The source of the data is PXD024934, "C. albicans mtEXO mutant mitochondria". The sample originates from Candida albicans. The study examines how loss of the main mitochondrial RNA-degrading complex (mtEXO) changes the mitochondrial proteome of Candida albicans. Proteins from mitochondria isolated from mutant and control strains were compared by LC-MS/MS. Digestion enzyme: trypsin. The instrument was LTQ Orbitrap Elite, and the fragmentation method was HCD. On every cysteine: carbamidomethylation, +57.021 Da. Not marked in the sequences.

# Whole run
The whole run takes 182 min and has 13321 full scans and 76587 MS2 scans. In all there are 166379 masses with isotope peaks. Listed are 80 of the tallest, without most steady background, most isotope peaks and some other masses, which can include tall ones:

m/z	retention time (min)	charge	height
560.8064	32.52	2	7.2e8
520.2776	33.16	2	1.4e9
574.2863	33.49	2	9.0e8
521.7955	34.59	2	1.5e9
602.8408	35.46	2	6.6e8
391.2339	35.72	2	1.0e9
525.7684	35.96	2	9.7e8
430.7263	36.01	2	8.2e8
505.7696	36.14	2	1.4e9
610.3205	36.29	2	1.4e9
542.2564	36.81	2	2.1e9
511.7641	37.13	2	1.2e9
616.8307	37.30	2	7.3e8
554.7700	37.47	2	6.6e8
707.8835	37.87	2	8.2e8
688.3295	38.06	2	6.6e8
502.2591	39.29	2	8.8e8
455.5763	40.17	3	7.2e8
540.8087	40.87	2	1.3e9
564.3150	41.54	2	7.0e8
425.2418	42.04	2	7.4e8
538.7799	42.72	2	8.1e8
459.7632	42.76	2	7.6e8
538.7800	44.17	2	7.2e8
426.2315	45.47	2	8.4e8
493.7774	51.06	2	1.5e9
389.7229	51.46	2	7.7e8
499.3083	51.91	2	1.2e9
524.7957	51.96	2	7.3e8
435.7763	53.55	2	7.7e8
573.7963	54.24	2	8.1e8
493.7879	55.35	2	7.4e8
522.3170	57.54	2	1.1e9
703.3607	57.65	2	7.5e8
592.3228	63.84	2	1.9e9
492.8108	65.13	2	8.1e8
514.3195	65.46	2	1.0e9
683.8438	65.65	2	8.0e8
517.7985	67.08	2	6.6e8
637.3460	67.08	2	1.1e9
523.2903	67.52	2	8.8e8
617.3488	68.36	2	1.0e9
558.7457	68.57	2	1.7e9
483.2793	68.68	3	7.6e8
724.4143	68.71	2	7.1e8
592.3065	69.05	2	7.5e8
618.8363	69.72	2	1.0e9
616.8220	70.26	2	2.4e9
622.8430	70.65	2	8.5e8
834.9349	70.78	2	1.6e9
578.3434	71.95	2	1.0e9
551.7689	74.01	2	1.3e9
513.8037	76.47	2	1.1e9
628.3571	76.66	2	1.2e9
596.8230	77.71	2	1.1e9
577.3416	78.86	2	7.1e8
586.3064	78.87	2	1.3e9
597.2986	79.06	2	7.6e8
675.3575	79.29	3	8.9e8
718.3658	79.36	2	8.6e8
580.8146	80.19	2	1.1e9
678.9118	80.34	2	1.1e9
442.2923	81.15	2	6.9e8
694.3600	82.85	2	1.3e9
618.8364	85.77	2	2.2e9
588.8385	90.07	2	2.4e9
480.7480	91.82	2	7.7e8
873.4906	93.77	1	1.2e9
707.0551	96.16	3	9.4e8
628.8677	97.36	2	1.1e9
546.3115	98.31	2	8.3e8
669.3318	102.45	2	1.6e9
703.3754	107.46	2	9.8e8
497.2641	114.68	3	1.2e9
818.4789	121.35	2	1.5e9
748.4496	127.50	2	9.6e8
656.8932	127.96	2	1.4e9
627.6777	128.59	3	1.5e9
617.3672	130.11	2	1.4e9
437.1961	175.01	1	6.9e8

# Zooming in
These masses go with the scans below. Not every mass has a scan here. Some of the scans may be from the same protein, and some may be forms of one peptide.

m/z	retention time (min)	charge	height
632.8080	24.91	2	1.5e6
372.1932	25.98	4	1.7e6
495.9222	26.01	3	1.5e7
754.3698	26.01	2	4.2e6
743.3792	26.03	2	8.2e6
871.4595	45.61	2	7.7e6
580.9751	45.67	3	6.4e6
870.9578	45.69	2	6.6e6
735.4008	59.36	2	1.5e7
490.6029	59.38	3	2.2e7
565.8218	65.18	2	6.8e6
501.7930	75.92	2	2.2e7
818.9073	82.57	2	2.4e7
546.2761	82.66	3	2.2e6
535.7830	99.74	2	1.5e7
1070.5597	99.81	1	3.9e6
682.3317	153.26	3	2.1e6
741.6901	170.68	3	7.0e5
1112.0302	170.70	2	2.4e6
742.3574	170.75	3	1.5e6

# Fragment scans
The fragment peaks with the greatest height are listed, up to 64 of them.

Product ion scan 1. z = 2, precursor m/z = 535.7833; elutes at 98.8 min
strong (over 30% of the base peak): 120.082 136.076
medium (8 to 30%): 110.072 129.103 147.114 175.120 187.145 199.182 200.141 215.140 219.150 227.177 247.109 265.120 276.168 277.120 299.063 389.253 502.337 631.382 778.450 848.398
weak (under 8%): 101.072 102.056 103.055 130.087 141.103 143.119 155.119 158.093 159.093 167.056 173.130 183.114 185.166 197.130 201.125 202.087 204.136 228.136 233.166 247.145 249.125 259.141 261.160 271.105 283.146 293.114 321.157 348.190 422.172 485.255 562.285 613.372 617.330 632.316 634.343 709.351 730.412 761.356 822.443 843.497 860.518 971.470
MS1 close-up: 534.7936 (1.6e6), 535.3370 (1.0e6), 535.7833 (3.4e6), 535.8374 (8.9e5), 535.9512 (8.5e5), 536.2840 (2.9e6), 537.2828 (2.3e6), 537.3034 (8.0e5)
Peptide matches:
* EYFELLTR - 99%
Annotated peaks: [(102.06, "a1"), (120.08, "immonium F"), (136.08, "immonium Y"), (158.09, "y1-NH3"), (175.12, "y1"), (187.15, "internal-LT-CO"), (197.13, "internal-LT-H2O"), (199.18, "internal-LL-CO"), (215.14, "internal-LT"), (227.18, "internal-LL"), (249.13, "internal-FE-CO"), (259.14, "y2-NH3"), (265.12, "a2"), (276.17, "y2"), (277.12, "internal-FE"), (293.11, "b2"), (389.25, "y3"), (422.17, "b3-H2O"), (502.34, "y4"), (613.37, "y5-H2O"), (631.38, "y5"), (778.45, "y6")]
Apparently also in the isolation window: VFLFDVNSK (2+, m/z 534.79): y1 147.11, b2 247.15, y3 348.19, y5 562.29, y6 709.35, y7 822.44

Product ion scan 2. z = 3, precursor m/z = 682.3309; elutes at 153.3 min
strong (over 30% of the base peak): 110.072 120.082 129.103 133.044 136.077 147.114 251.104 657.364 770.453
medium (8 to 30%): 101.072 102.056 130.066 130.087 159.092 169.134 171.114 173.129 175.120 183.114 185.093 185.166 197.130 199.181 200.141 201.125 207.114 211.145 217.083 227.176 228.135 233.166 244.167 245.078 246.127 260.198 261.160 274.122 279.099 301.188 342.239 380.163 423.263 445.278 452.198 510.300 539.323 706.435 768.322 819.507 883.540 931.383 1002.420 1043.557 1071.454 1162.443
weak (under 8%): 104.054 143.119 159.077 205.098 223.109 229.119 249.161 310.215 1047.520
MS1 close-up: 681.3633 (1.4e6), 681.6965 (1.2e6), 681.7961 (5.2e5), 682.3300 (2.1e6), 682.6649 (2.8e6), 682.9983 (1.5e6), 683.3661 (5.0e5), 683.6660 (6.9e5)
Peptide matches:
* DEGIHTDYACLLFSYLK - 99%
Annotated peaks: [(102.06, "immonium E"), (110.07, "immonium H"), (120.08, "immonium F"), (129.10, "y1-H2O"), (130.09, "y1-NH3"), (133.04, "immonium C(cam)"), (136.08, "immonium Y"), (143.12, "internal-GI-CO"), (147.11, "y1"), (171.11, "internal-GI"), (199.18, "internal-LL-CO"), (217.08, "a2"), (223.11, "internal-SY-CO"), (227.18, "internal-LL"), (233.17, "internal-LF-CO"), (245.08, "b2"), (246.13, "internal-CL-CO"), (251.10, "internal-SY"), (260.20, "y2"), (261.16, "internal-LF"), (274.12, "internal-CL"), (279.10, "internal-DY"), (423.26, "y3"), (510.30, "y4"), (657.36, "y5"), (768.32, "b7"), (770.45, "y6"), (883.54, "y7"), (931.38, "b8"), (1002.42, "b9"), (1043.56, "y8"), (1162.44, "b10")]

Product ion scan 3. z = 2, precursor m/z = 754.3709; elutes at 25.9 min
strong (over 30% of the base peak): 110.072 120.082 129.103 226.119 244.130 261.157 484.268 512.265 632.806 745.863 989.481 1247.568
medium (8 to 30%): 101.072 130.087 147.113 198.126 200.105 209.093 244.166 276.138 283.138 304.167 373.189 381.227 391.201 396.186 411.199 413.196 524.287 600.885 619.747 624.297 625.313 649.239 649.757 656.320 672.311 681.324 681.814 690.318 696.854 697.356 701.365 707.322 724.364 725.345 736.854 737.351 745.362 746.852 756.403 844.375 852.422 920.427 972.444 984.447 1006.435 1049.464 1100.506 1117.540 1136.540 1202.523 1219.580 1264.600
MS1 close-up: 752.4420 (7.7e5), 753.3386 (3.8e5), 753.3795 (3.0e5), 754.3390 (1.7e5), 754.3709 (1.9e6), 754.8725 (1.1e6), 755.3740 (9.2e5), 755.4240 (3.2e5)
Peptide matches: none found

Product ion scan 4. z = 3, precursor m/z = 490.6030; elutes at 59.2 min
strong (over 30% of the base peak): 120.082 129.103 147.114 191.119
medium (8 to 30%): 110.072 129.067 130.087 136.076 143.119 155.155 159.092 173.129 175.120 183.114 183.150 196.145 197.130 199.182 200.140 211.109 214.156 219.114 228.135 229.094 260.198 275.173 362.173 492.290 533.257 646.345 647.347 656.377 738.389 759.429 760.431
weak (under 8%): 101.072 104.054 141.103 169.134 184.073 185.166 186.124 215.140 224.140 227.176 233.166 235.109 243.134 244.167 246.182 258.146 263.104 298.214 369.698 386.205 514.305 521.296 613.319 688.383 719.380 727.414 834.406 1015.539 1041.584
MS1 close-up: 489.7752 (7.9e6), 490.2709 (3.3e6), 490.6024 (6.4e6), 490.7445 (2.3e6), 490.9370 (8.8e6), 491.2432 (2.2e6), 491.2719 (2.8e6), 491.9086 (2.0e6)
Peptide matches:
* LNNLNNVHQYLK - 90%
Annotated peaks: [(101.07, "immonium Q"), (110.07, "immonium H"), (129.10, "y1-H2O"), (130.09, "y1-NH3"), (136.08, "immonium Y"), (147.11, "y1"), (200.14, "a2"), (211.11, "b2-NH3"), (228.14, "b2"), (260.20, "y2"), (613.32, "y10-NH3^2"), (688.38, "y5"), (1015.54, "y8")]

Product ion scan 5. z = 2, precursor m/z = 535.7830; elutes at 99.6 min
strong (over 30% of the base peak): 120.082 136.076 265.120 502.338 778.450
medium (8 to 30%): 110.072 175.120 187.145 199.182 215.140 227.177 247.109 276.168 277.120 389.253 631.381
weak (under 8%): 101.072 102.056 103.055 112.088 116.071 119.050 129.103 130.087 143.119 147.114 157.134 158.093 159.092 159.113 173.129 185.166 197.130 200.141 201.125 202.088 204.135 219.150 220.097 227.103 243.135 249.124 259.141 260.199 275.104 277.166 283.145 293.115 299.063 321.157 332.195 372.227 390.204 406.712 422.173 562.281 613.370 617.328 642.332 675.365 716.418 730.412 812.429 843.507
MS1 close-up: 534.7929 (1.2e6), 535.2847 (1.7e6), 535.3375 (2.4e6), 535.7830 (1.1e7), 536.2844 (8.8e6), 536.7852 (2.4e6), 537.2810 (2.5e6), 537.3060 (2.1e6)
The same precursor as scan 1. The peaks in common include scan 1's b2, y1, y2, y3, y4, y5 and y6.
Peptide matches:
* EYFELLTR - 99%
Annotated peaks: [(102.06, "a1"), (112.09, "immonium R-NH3"), (120.08, "immonium F"), (136.08, "immonium Y"), (158.09, "y1-NH3"), (175.12, "y1"), (187.15, "internal-LT-CO"), (197.13, "internal-LT-H2O"), (199.18, "internal-LL-CO"), (215.14, "internal-LT"), (227.18, "internal-LL"), (243.14, "internal-EL"), (249.12, "internal-FE-CO"), (259.14, "y2-NH3"), (265.12, "a2"), (275.10, "b2-H2O"), (276.17, "y2"), (277.12, "internal-FE"), (293.12, "b2"), (372.23, "y3-NH3"), (389.25, "y3"), (390.20, "internal-FEL"), (422.17, "b3-H2O"), (502.34, "y4"), (613.37, "y5-H2O"), (631.38, "y5"), (778.45, "y6")]

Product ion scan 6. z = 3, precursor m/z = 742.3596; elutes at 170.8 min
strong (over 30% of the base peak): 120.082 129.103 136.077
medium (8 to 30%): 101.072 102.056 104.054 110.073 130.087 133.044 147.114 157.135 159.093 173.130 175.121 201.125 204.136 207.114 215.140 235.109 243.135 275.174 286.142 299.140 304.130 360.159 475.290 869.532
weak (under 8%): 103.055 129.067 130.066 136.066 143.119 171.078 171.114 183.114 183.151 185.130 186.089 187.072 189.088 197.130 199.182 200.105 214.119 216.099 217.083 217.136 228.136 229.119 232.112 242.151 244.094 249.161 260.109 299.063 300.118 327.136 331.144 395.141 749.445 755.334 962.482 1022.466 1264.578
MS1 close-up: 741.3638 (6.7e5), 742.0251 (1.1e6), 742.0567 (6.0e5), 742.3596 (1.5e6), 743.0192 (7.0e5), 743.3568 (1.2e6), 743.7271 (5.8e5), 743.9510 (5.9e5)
Peptide matches:
* YYNVTNPFDFMENISLAGK via the M+2 peak - 90%
Annotated peaks: [(102.06, "immonium E"), (104.05, "immonium M"), (120.08, "immonium F"), (129.10, "y1-H2O"), (130.09, "y1-NH3"), (136.08, "immonium Y"), (147.11, "y1"), (204.14, "y2"), (242.15, "internal-LAG"), (275.17, "y3"), (299.14, "a2"), (327.14, "b2"), (360.16, "internal-PFD"), (475.29, "y5"), (755.33, "b6")]

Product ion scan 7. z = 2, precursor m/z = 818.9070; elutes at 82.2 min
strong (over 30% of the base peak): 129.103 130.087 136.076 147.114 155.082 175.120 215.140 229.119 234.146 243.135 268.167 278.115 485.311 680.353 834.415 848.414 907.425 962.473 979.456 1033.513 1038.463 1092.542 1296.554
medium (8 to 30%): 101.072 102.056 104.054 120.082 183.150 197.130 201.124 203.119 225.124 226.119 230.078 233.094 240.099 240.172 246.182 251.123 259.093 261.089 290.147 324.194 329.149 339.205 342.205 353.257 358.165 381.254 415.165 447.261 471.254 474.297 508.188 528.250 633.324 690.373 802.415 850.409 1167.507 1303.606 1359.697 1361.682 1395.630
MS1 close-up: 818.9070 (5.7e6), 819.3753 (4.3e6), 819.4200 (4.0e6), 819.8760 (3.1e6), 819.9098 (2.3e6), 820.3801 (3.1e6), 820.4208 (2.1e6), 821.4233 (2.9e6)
Peptide matches:
* YNPGLLMSQADNVSK - 99%
Annotated peaks: [(101.07, "immonium Q"), (104.05, "immonium M"), (129.10, "y1-H2O"), (130.09, "y1-NH3"), (136.08, "immonium Y"), (147.11, "y1"), (234.15, "y2"), (261.09, "b2-NH3"), (268.17, "internal-PGL"), (278.12, "b2"), (329.15, "internal-DNV"), (381.25, "internal-PGLL"), (415.17, "b4-NH3"), (447.26, "y4"), (528.25, "b5-NH3"), (633.32, "y6"), (680.35, "y13^2"), (848.41, "y8"), (979.46, "y9"), (1092.54, "y10"), (1359.70, "y13")]
Apparently also in the isolation window: ELVEEMGCSEDIVK (2+, m/z 819.38): b2 243.14, y2 246.18, b3 342.21, y4 474.30, y6 690.37, y8 907.43, y9 1038.46, y10 1167.51, y11 1296.55

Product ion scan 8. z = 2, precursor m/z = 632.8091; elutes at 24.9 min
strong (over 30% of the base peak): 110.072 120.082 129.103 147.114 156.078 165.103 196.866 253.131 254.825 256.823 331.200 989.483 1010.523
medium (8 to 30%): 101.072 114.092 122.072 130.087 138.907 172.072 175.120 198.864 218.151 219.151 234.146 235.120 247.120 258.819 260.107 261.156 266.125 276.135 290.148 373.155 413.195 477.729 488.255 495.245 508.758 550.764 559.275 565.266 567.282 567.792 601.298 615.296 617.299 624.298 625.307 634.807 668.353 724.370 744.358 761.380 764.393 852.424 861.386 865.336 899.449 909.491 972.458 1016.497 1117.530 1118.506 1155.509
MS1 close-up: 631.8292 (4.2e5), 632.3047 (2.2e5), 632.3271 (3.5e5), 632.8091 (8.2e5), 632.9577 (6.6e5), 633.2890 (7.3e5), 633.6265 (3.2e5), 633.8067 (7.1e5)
Peptide matches:
* FQHQAELQNK + a sodium ion in place of a proton (+21.982 Da) (site open) - 90%
Annotated peaks: [(101.07, "immonium Q"), (110.07, "immonium H"), (120.08, "immonium F"), (129.10, "y1-H2O"), (130.09, "y1-NH3"), (147.11, "y1"), (261.16, "y2"), (276.14, "b2"), (373.16, "b6-H2O^2"), (413.20, "b3"), (495.25, "y8^2"), (550.76, "y9-NH3^2"), (559.28, "y9^2"), (624.30, "parent-NH3^2"), (724.37, "y6"), (852.42, "y7"), (972.46, "y8-NH3"), (989.48, "y8"), (1118.51, "b9")]

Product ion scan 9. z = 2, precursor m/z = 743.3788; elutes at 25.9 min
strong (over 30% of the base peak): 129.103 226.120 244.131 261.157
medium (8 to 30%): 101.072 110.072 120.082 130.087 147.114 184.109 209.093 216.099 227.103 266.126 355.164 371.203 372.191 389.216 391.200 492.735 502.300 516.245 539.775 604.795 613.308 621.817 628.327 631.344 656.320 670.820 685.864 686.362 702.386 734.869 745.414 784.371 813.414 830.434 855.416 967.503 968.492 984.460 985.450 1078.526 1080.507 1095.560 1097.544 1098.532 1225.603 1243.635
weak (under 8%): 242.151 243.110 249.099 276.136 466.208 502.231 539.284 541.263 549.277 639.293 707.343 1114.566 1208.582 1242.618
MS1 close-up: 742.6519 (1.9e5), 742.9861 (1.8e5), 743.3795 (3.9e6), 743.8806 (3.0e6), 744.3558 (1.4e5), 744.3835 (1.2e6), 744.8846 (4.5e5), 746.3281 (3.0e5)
Peptide matches:
* DKFQHQAELQNK - 99%
Annotated peaks: [(101.07, "immonium Q"), (110.07, "immonium H"), (120.08, "immonium F"), (129.10, "y1-H2O"), (130.09, "y1-NH3"), (147.11, "y1"), (226.12, "b2-H2O"), (227.10, "b2-NH3"), (242.15, "internal-LQ"), (243.11, "internal-QN"), (244.13, "b2"), (261.16, "y2"), (266.13, "internal-QH"), (276.14, "internal-FQ"), (371.20, "y3-H2O"), (372.19, "y3-NH3"), (389.22, "y3"), (391.20, "b3"), (466.21, "internal-HQAE"), (492.74, "b8^2"), (502.23, "b4-NH3"), (502.30, "y4"), (539.28, "y9-H2O^2"), (539.78, "y9-NH3^2"), (549.28, "b9^2"), (604.80, "b10-NH3^2"), (613.31, "b10^2"), (621.82, "y10^2"), (628.33, "a5"), (631.34, "y5"), (639.29, "b5-NH3"), (656.32, "b5"), (685.86, "y11^2"), (686.36, "y11^2 iso1"), (702.39, "y6"), (734.87, "parent-NH3^2"), (784.37, "b6"), (813.41, "y7-NH3"), (830.43, "y7"), (855.42, "b7"), (967.50, "y8"), (984.46, "b8"), (1078.53, "y9-NH3"), (1080.51, "b9-NH3"), (1095.56, "y9"), (1097.54, "b9"), (1208.58, "b10-NH3"), (1225.60, "b10"), (1242.62, "y10")]

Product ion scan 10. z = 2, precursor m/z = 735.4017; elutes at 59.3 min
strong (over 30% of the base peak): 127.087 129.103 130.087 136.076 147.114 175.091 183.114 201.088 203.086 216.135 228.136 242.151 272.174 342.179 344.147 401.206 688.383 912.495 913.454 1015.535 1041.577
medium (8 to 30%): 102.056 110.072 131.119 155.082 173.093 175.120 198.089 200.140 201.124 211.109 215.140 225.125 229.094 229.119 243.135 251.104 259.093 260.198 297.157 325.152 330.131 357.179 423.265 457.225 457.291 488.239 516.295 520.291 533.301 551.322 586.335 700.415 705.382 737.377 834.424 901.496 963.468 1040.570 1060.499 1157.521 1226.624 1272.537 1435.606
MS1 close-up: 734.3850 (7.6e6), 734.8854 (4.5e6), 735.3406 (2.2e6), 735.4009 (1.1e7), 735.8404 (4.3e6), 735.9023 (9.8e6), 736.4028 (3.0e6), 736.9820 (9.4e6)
Same neutral mass as scan 4, in a different charge state and at about the same time. Shared peaks include that scan's b2, y1, y2, y5 and y8.
Peptide matches:
* LNNLNNVHQYLK - 99%
Annotated peaks: [(110.07, "immonium H"), (129.10, "y1-H2O"), (130.09, "y1-NH3"), (136.08, "immonium Y"), (147.11, "y1"), (200.14, "a2"), (211.11, "b2-NH3"), (228.14, "b2"), (260.20, "y2"), (325.15, "b3-NH3"), (342.18, "b3"), (423.27, "y3"), (551.32, "y4"), (688.38, "y5"), (901.50, "y7"), (1015.54, "y8")]

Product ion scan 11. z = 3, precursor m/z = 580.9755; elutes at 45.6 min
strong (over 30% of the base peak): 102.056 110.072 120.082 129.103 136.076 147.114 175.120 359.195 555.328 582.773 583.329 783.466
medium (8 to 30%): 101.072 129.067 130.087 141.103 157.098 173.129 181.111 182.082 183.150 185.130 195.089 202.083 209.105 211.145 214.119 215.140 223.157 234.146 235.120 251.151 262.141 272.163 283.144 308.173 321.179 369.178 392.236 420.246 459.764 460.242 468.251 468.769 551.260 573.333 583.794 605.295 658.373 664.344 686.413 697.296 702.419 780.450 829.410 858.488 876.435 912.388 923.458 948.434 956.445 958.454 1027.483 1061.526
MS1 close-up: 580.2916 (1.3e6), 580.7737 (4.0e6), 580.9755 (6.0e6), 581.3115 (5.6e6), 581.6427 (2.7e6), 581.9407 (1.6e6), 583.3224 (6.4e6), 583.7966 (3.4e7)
Peptide matches:
* LKQEESNEPLLTPDK - 99%
Annotated peaks: [(101.07, "immonium Q"), (102.06, "immonium E"), (129.10, "y1-H2O"), (130.09, "y1-NH3"), (147.11, "y1"), (262.14, "y2"), (359.20, "y3"), (392.24, "y7^2"), (460.24, "y4"), (573.33, "y5"), (686.41, "y6"), (783.47, "y7"), (829.41, "b7"), (958.45, "b8")]

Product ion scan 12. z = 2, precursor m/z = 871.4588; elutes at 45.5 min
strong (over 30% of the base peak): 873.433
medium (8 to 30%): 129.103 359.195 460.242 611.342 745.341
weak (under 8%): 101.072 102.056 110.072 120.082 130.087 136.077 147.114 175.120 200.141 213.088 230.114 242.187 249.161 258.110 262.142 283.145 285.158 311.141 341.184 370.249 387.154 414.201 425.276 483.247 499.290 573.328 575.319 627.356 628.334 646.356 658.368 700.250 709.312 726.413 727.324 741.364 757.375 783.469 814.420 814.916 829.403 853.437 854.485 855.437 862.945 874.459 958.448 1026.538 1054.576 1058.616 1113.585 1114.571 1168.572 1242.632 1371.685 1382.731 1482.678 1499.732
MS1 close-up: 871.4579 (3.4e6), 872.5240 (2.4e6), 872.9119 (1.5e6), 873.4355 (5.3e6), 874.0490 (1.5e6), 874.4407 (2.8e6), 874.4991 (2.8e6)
Peptide matches:
* LKQEESNEPLLTPDK via the M+1 peak - 99%
Annotated peaks: [(101.07, "immonium Q"), (102.06, "immonium E"), (129.10, "y1-H2O"), (130.09, "y1-NH3"), (147.11, "y1"), (242.19, "b2"), (262.14, "y2"), (341.18, "y3-H2O"), (359.20, "y3"), (370.25, "b3"), (387.15, "internal-QEE"), (425.28, "internal-PLLT"), (460.24, "y4"), (499.29, "b4"), (573.33, "y5"), (628.33, "b5"), (741.36, "y13-H2O^2"), (783.47, "y7"), (814.42, "y14^2"), (814.92, "y14^2 iso1"), (829.40, "b7"), (958.45, "b8"), (1026.54, "y9"), (1113.59, "y10"), (1242.63, "y11"), (1371.69, "y12"), (1382.73, "b12"), (1499.73, "y13")]

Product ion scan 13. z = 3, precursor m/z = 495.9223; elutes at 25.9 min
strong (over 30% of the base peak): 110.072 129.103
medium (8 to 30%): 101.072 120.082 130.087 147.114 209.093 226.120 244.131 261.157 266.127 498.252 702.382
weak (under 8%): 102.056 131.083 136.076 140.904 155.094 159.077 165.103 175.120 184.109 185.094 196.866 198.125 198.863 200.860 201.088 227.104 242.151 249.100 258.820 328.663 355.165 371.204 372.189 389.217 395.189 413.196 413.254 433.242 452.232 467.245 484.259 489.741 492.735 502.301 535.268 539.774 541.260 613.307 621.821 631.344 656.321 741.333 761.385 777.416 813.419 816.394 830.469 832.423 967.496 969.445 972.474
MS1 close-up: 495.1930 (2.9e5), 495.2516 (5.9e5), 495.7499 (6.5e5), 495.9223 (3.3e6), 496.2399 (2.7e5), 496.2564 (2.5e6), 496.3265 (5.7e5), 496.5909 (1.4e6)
Same neutral mass as scan 9, at another charge and at about the same time. Shared peaks include scan 9's y1, y2, y3, y4, y5, y6, y8 and y10^2.
Peptide matches:
* DKFQHQAELQNK - 99%
Annotated peaks: [(101.07, "immonium Q"), (102.06, "immonium E"), (110.07, "immonium H"), (120.08, "immonium F"), (129.10, "y1-H2O"), (130.09, "y1-NH3"), (131.08, "y2^2"), (147.11, "y1"), (201.09, "internal-AE"), (226.12, "b2-H2O"), (227.10, "b2-NH3"), (242.15, "internal-LQ"), (244.13, "b2"), (261.16, "y2"), (266.13, "internal-QH"), (328.66, "b5^2"), (371.20, "y3-H2O"), (372.19, "y3-NH3"), (389.22, "y3"), (413.20, "internal-FQH"), (484.26, "y8^2"), (492.74, "b8^2"), (502.30, "y4"), (539.77, "y9-NH3^2"), (613.31, "b10^2"), (621.82, "y10^2"), (631.34, "y5"), (656.32, "b5"), (702.38, "y6"), (813.42, "y7-NH3"), (967.50, "y8")]

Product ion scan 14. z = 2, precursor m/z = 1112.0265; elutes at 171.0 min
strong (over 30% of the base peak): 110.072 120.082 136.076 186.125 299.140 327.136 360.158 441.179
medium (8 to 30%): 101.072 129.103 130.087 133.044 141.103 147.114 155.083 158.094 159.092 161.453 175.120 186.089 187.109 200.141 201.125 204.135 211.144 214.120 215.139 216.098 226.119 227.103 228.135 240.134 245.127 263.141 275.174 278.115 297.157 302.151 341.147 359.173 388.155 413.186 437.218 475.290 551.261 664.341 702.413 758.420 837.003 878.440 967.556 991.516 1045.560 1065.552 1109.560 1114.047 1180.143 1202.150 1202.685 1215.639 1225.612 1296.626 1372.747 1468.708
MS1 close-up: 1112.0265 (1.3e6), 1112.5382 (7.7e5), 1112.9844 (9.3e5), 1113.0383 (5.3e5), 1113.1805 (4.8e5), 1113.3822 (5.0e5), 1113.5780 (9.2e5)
Peptide matches:
* YYNVTNPFDFMENISLAGK - 99%
Annotated peaks: [(120.08, "immonium F"), (129.10, "y1-H2O"), (130.09, "y1-NH3"), (136.08, "immonium Y"), (147.11, "y1"), (186.13, "y2-H2O"), (187.11, "y2-NH3"), (204.14, "y2"), (275.17, "y3"), (299.14, "a2"), (327.14, "b2"), (359.17, "internal-NPF"), (360.16, "internal-PFD"), (413.19, "a3"), (441.18, "b3"), (475.29, "y5"), (702.41, "y7"), (1109.56, "y10"), (1468.71, "y13")]

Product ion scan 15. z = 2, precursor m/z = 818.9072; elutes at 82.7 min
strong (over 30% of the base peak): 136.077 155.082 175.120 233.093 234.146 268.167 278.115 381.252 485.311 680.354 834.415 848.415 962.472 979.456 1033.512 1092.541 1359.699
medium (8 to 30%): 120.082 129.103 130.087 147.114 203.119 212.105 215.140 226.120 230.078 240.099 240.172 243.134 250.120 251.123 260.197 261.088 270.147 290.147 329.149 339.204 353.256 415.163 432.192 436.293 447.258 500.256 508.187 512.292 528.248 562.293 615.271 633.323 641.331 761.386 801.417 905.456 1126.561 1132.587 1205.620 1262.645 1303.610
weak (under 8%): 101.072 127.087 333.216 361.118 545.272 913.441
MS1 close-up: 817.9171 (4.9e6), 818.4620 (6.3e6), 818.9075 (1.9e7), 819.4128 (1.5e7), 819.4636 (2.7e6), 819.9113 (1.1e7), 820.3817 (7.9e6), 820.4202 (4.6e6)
Same precursor as scan 7. The peaks in common include scan 7's y2, y4, y6, y8, y9, y10, y13 and y13^2.
Peptide matches:
* YNPGLLMSQADNVSK - 99%
Annotated peaks: [(101.07, "immonium Q"), (127.09, "internal-PG-CO"), (129.10, "y1-H2O"), (130.09, "y1-NH3"), (136.08, "immonium Y"), (147.11, "y1"), (155.08, "internal-PG"), (212.11, "internal-NP"), (230.08, "internal-DN"), (234.15, "y2"), (250.12, "a2"), (261.09, "b2-NH3"), (268.17, "internal-PGL"), (278.12, "b2"), (329.15, "internal-DNV"), (333.22, "y3"), (381.25, "internal-PGLL"), (415.16, "b4-NH3"), (432.19, "b4"), (447.26, "y4"), (512.29, "internal-PGLLM"), (528.25, "b5-NH3"), (545.27, "b5"), (633.32, "y6"), (641.33, "b6-NH3"), (680.35, "y13^2"), (761.39, "y7"), (848.42, "y8"), (979.46, "y9"), (1092.54, "y10"), (1205.62, "y11"), (1262.65, "y12"), (1359.70, "y13")]

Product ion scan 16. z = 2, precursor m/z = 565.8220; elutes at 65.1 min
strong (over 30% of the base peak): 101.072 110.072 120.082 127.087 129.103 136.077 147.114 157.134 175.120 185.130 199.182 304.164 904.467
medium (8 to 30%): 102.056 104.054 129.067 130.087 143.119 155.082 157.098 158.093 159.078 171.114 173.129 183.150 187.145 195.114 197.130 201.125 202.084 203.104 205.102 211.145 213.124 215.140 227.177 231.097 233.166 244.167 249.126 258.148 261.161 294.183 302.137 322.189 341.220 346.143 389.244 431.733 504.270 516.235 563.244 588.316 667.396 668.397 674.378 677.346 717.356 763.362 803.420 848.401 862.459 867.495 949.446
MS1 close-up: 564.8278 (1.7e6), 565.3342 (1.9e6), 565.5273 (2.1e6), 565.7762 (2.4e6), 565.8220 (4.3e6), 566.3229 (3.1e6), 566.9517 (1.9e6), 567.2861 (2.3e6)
Peptide matches:
* IITEAVDIEK - 99%
Annotated peaks: [(102.06, "immonium E"), (129.10, "y1-H2O"), (130.09, "y1-NH3"), (147.11, "y1"), (199.18, "a2"), (227.18, "b2"), (258.15, "y2-H2O"), (302.14, "internal-TEA"), (389.24, "y3"), (504.27, "y4"), (674.38, "y6"), (803.42, "y7"), (904.47, "y8")]

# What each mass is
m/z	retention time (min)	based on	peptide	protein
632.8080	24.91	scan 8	FQHQAELQNK plus a sodium ion in place of a proton (+21.982 Da), site not determined	ATP synthase assembly factor FMC1, mitochondrial (Q5APE0)
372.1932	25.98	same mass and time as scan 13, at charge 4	DKFQHQAELQNK	ATP synthase assembly factor FMC1, mitochondrial (Q5APE0)
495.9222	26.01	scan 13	DKFQHQAELQNK	ATP synthase assembly factor FMC1, mitochondrial (Q5APE0)
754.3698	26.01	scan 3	unlabelled	-
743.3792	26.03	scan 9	DKFQHQAELQNK	ATP synthase assembly factor FMC1, mitochondrial (Q5APE0)
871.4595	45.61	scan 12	LKQEESNEPLLTPDK via the M+1 peak	RNR22
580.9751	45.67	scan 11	LKQEESNEPLLTPDK	RNR22
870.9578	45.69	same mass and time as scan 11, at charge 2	LKQEESNEPLLTPDK	RNR22
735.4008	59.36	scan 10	LNNLNNVHQYLK	ATP synthase assembly factor FMC1, mitochondrial (Q5APE0)
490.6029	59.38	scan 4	LNNLNNVHQYLK	ATP synthase assembly factor FMC1, mitochondrial (Q5APE0)
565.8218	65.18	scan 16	IITEAVDIEK	RNR22
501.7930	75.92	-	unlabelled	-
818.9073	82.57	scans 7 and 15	YNPGLLMSQADNVSK	ATP synthase assembly factor FMC1, mitochondrial (Q5APE0)
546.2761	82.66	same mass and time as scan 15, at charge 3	YNPGLLMSQADNVSK	ATP synthase assembly factor FMC1, mitochondrial (Q5APE0)
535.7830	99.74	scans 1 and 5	EYFELLTR	ATP synthase assembly factor FMC1, mitochondrial (Q5APE0)
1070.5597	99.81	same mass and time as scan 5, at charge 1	EYFELLTR	ATP synthase assembly factor FMC1, mitochondrial (Q5APE0)
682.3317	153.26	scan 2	DEGIHTDYACLLFSYLK	RNR22
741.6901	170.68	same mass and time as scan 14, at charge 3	YYNVTNPFDFMENISLAGK	RNR22
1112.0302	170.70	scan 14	YYNVTNPFDFMENISLAGK	RNR22
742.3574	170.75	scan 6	YYNVTNPFDFMENISLAGK via the M+2 peak	RNR22

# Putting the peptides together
- Scans 1, 4, 5, 7, 8, 9, 10, 13 and 15: 5 peptides of ATP synthase assembly factor FMC1, mitochondrial (CAALFM_C109620CA, Q5APE0). These scans cover residues 74-85, 106-117 and 121-143 of its 154 residues.
- Scans 2, 6, 11, 12, 14 and 16: 4 peptides of Rnr22p (RNR22, A0A1D8PI17). These scans cover residues 64-78, 267-283, 294-303 and 342-360 of its 394 residues.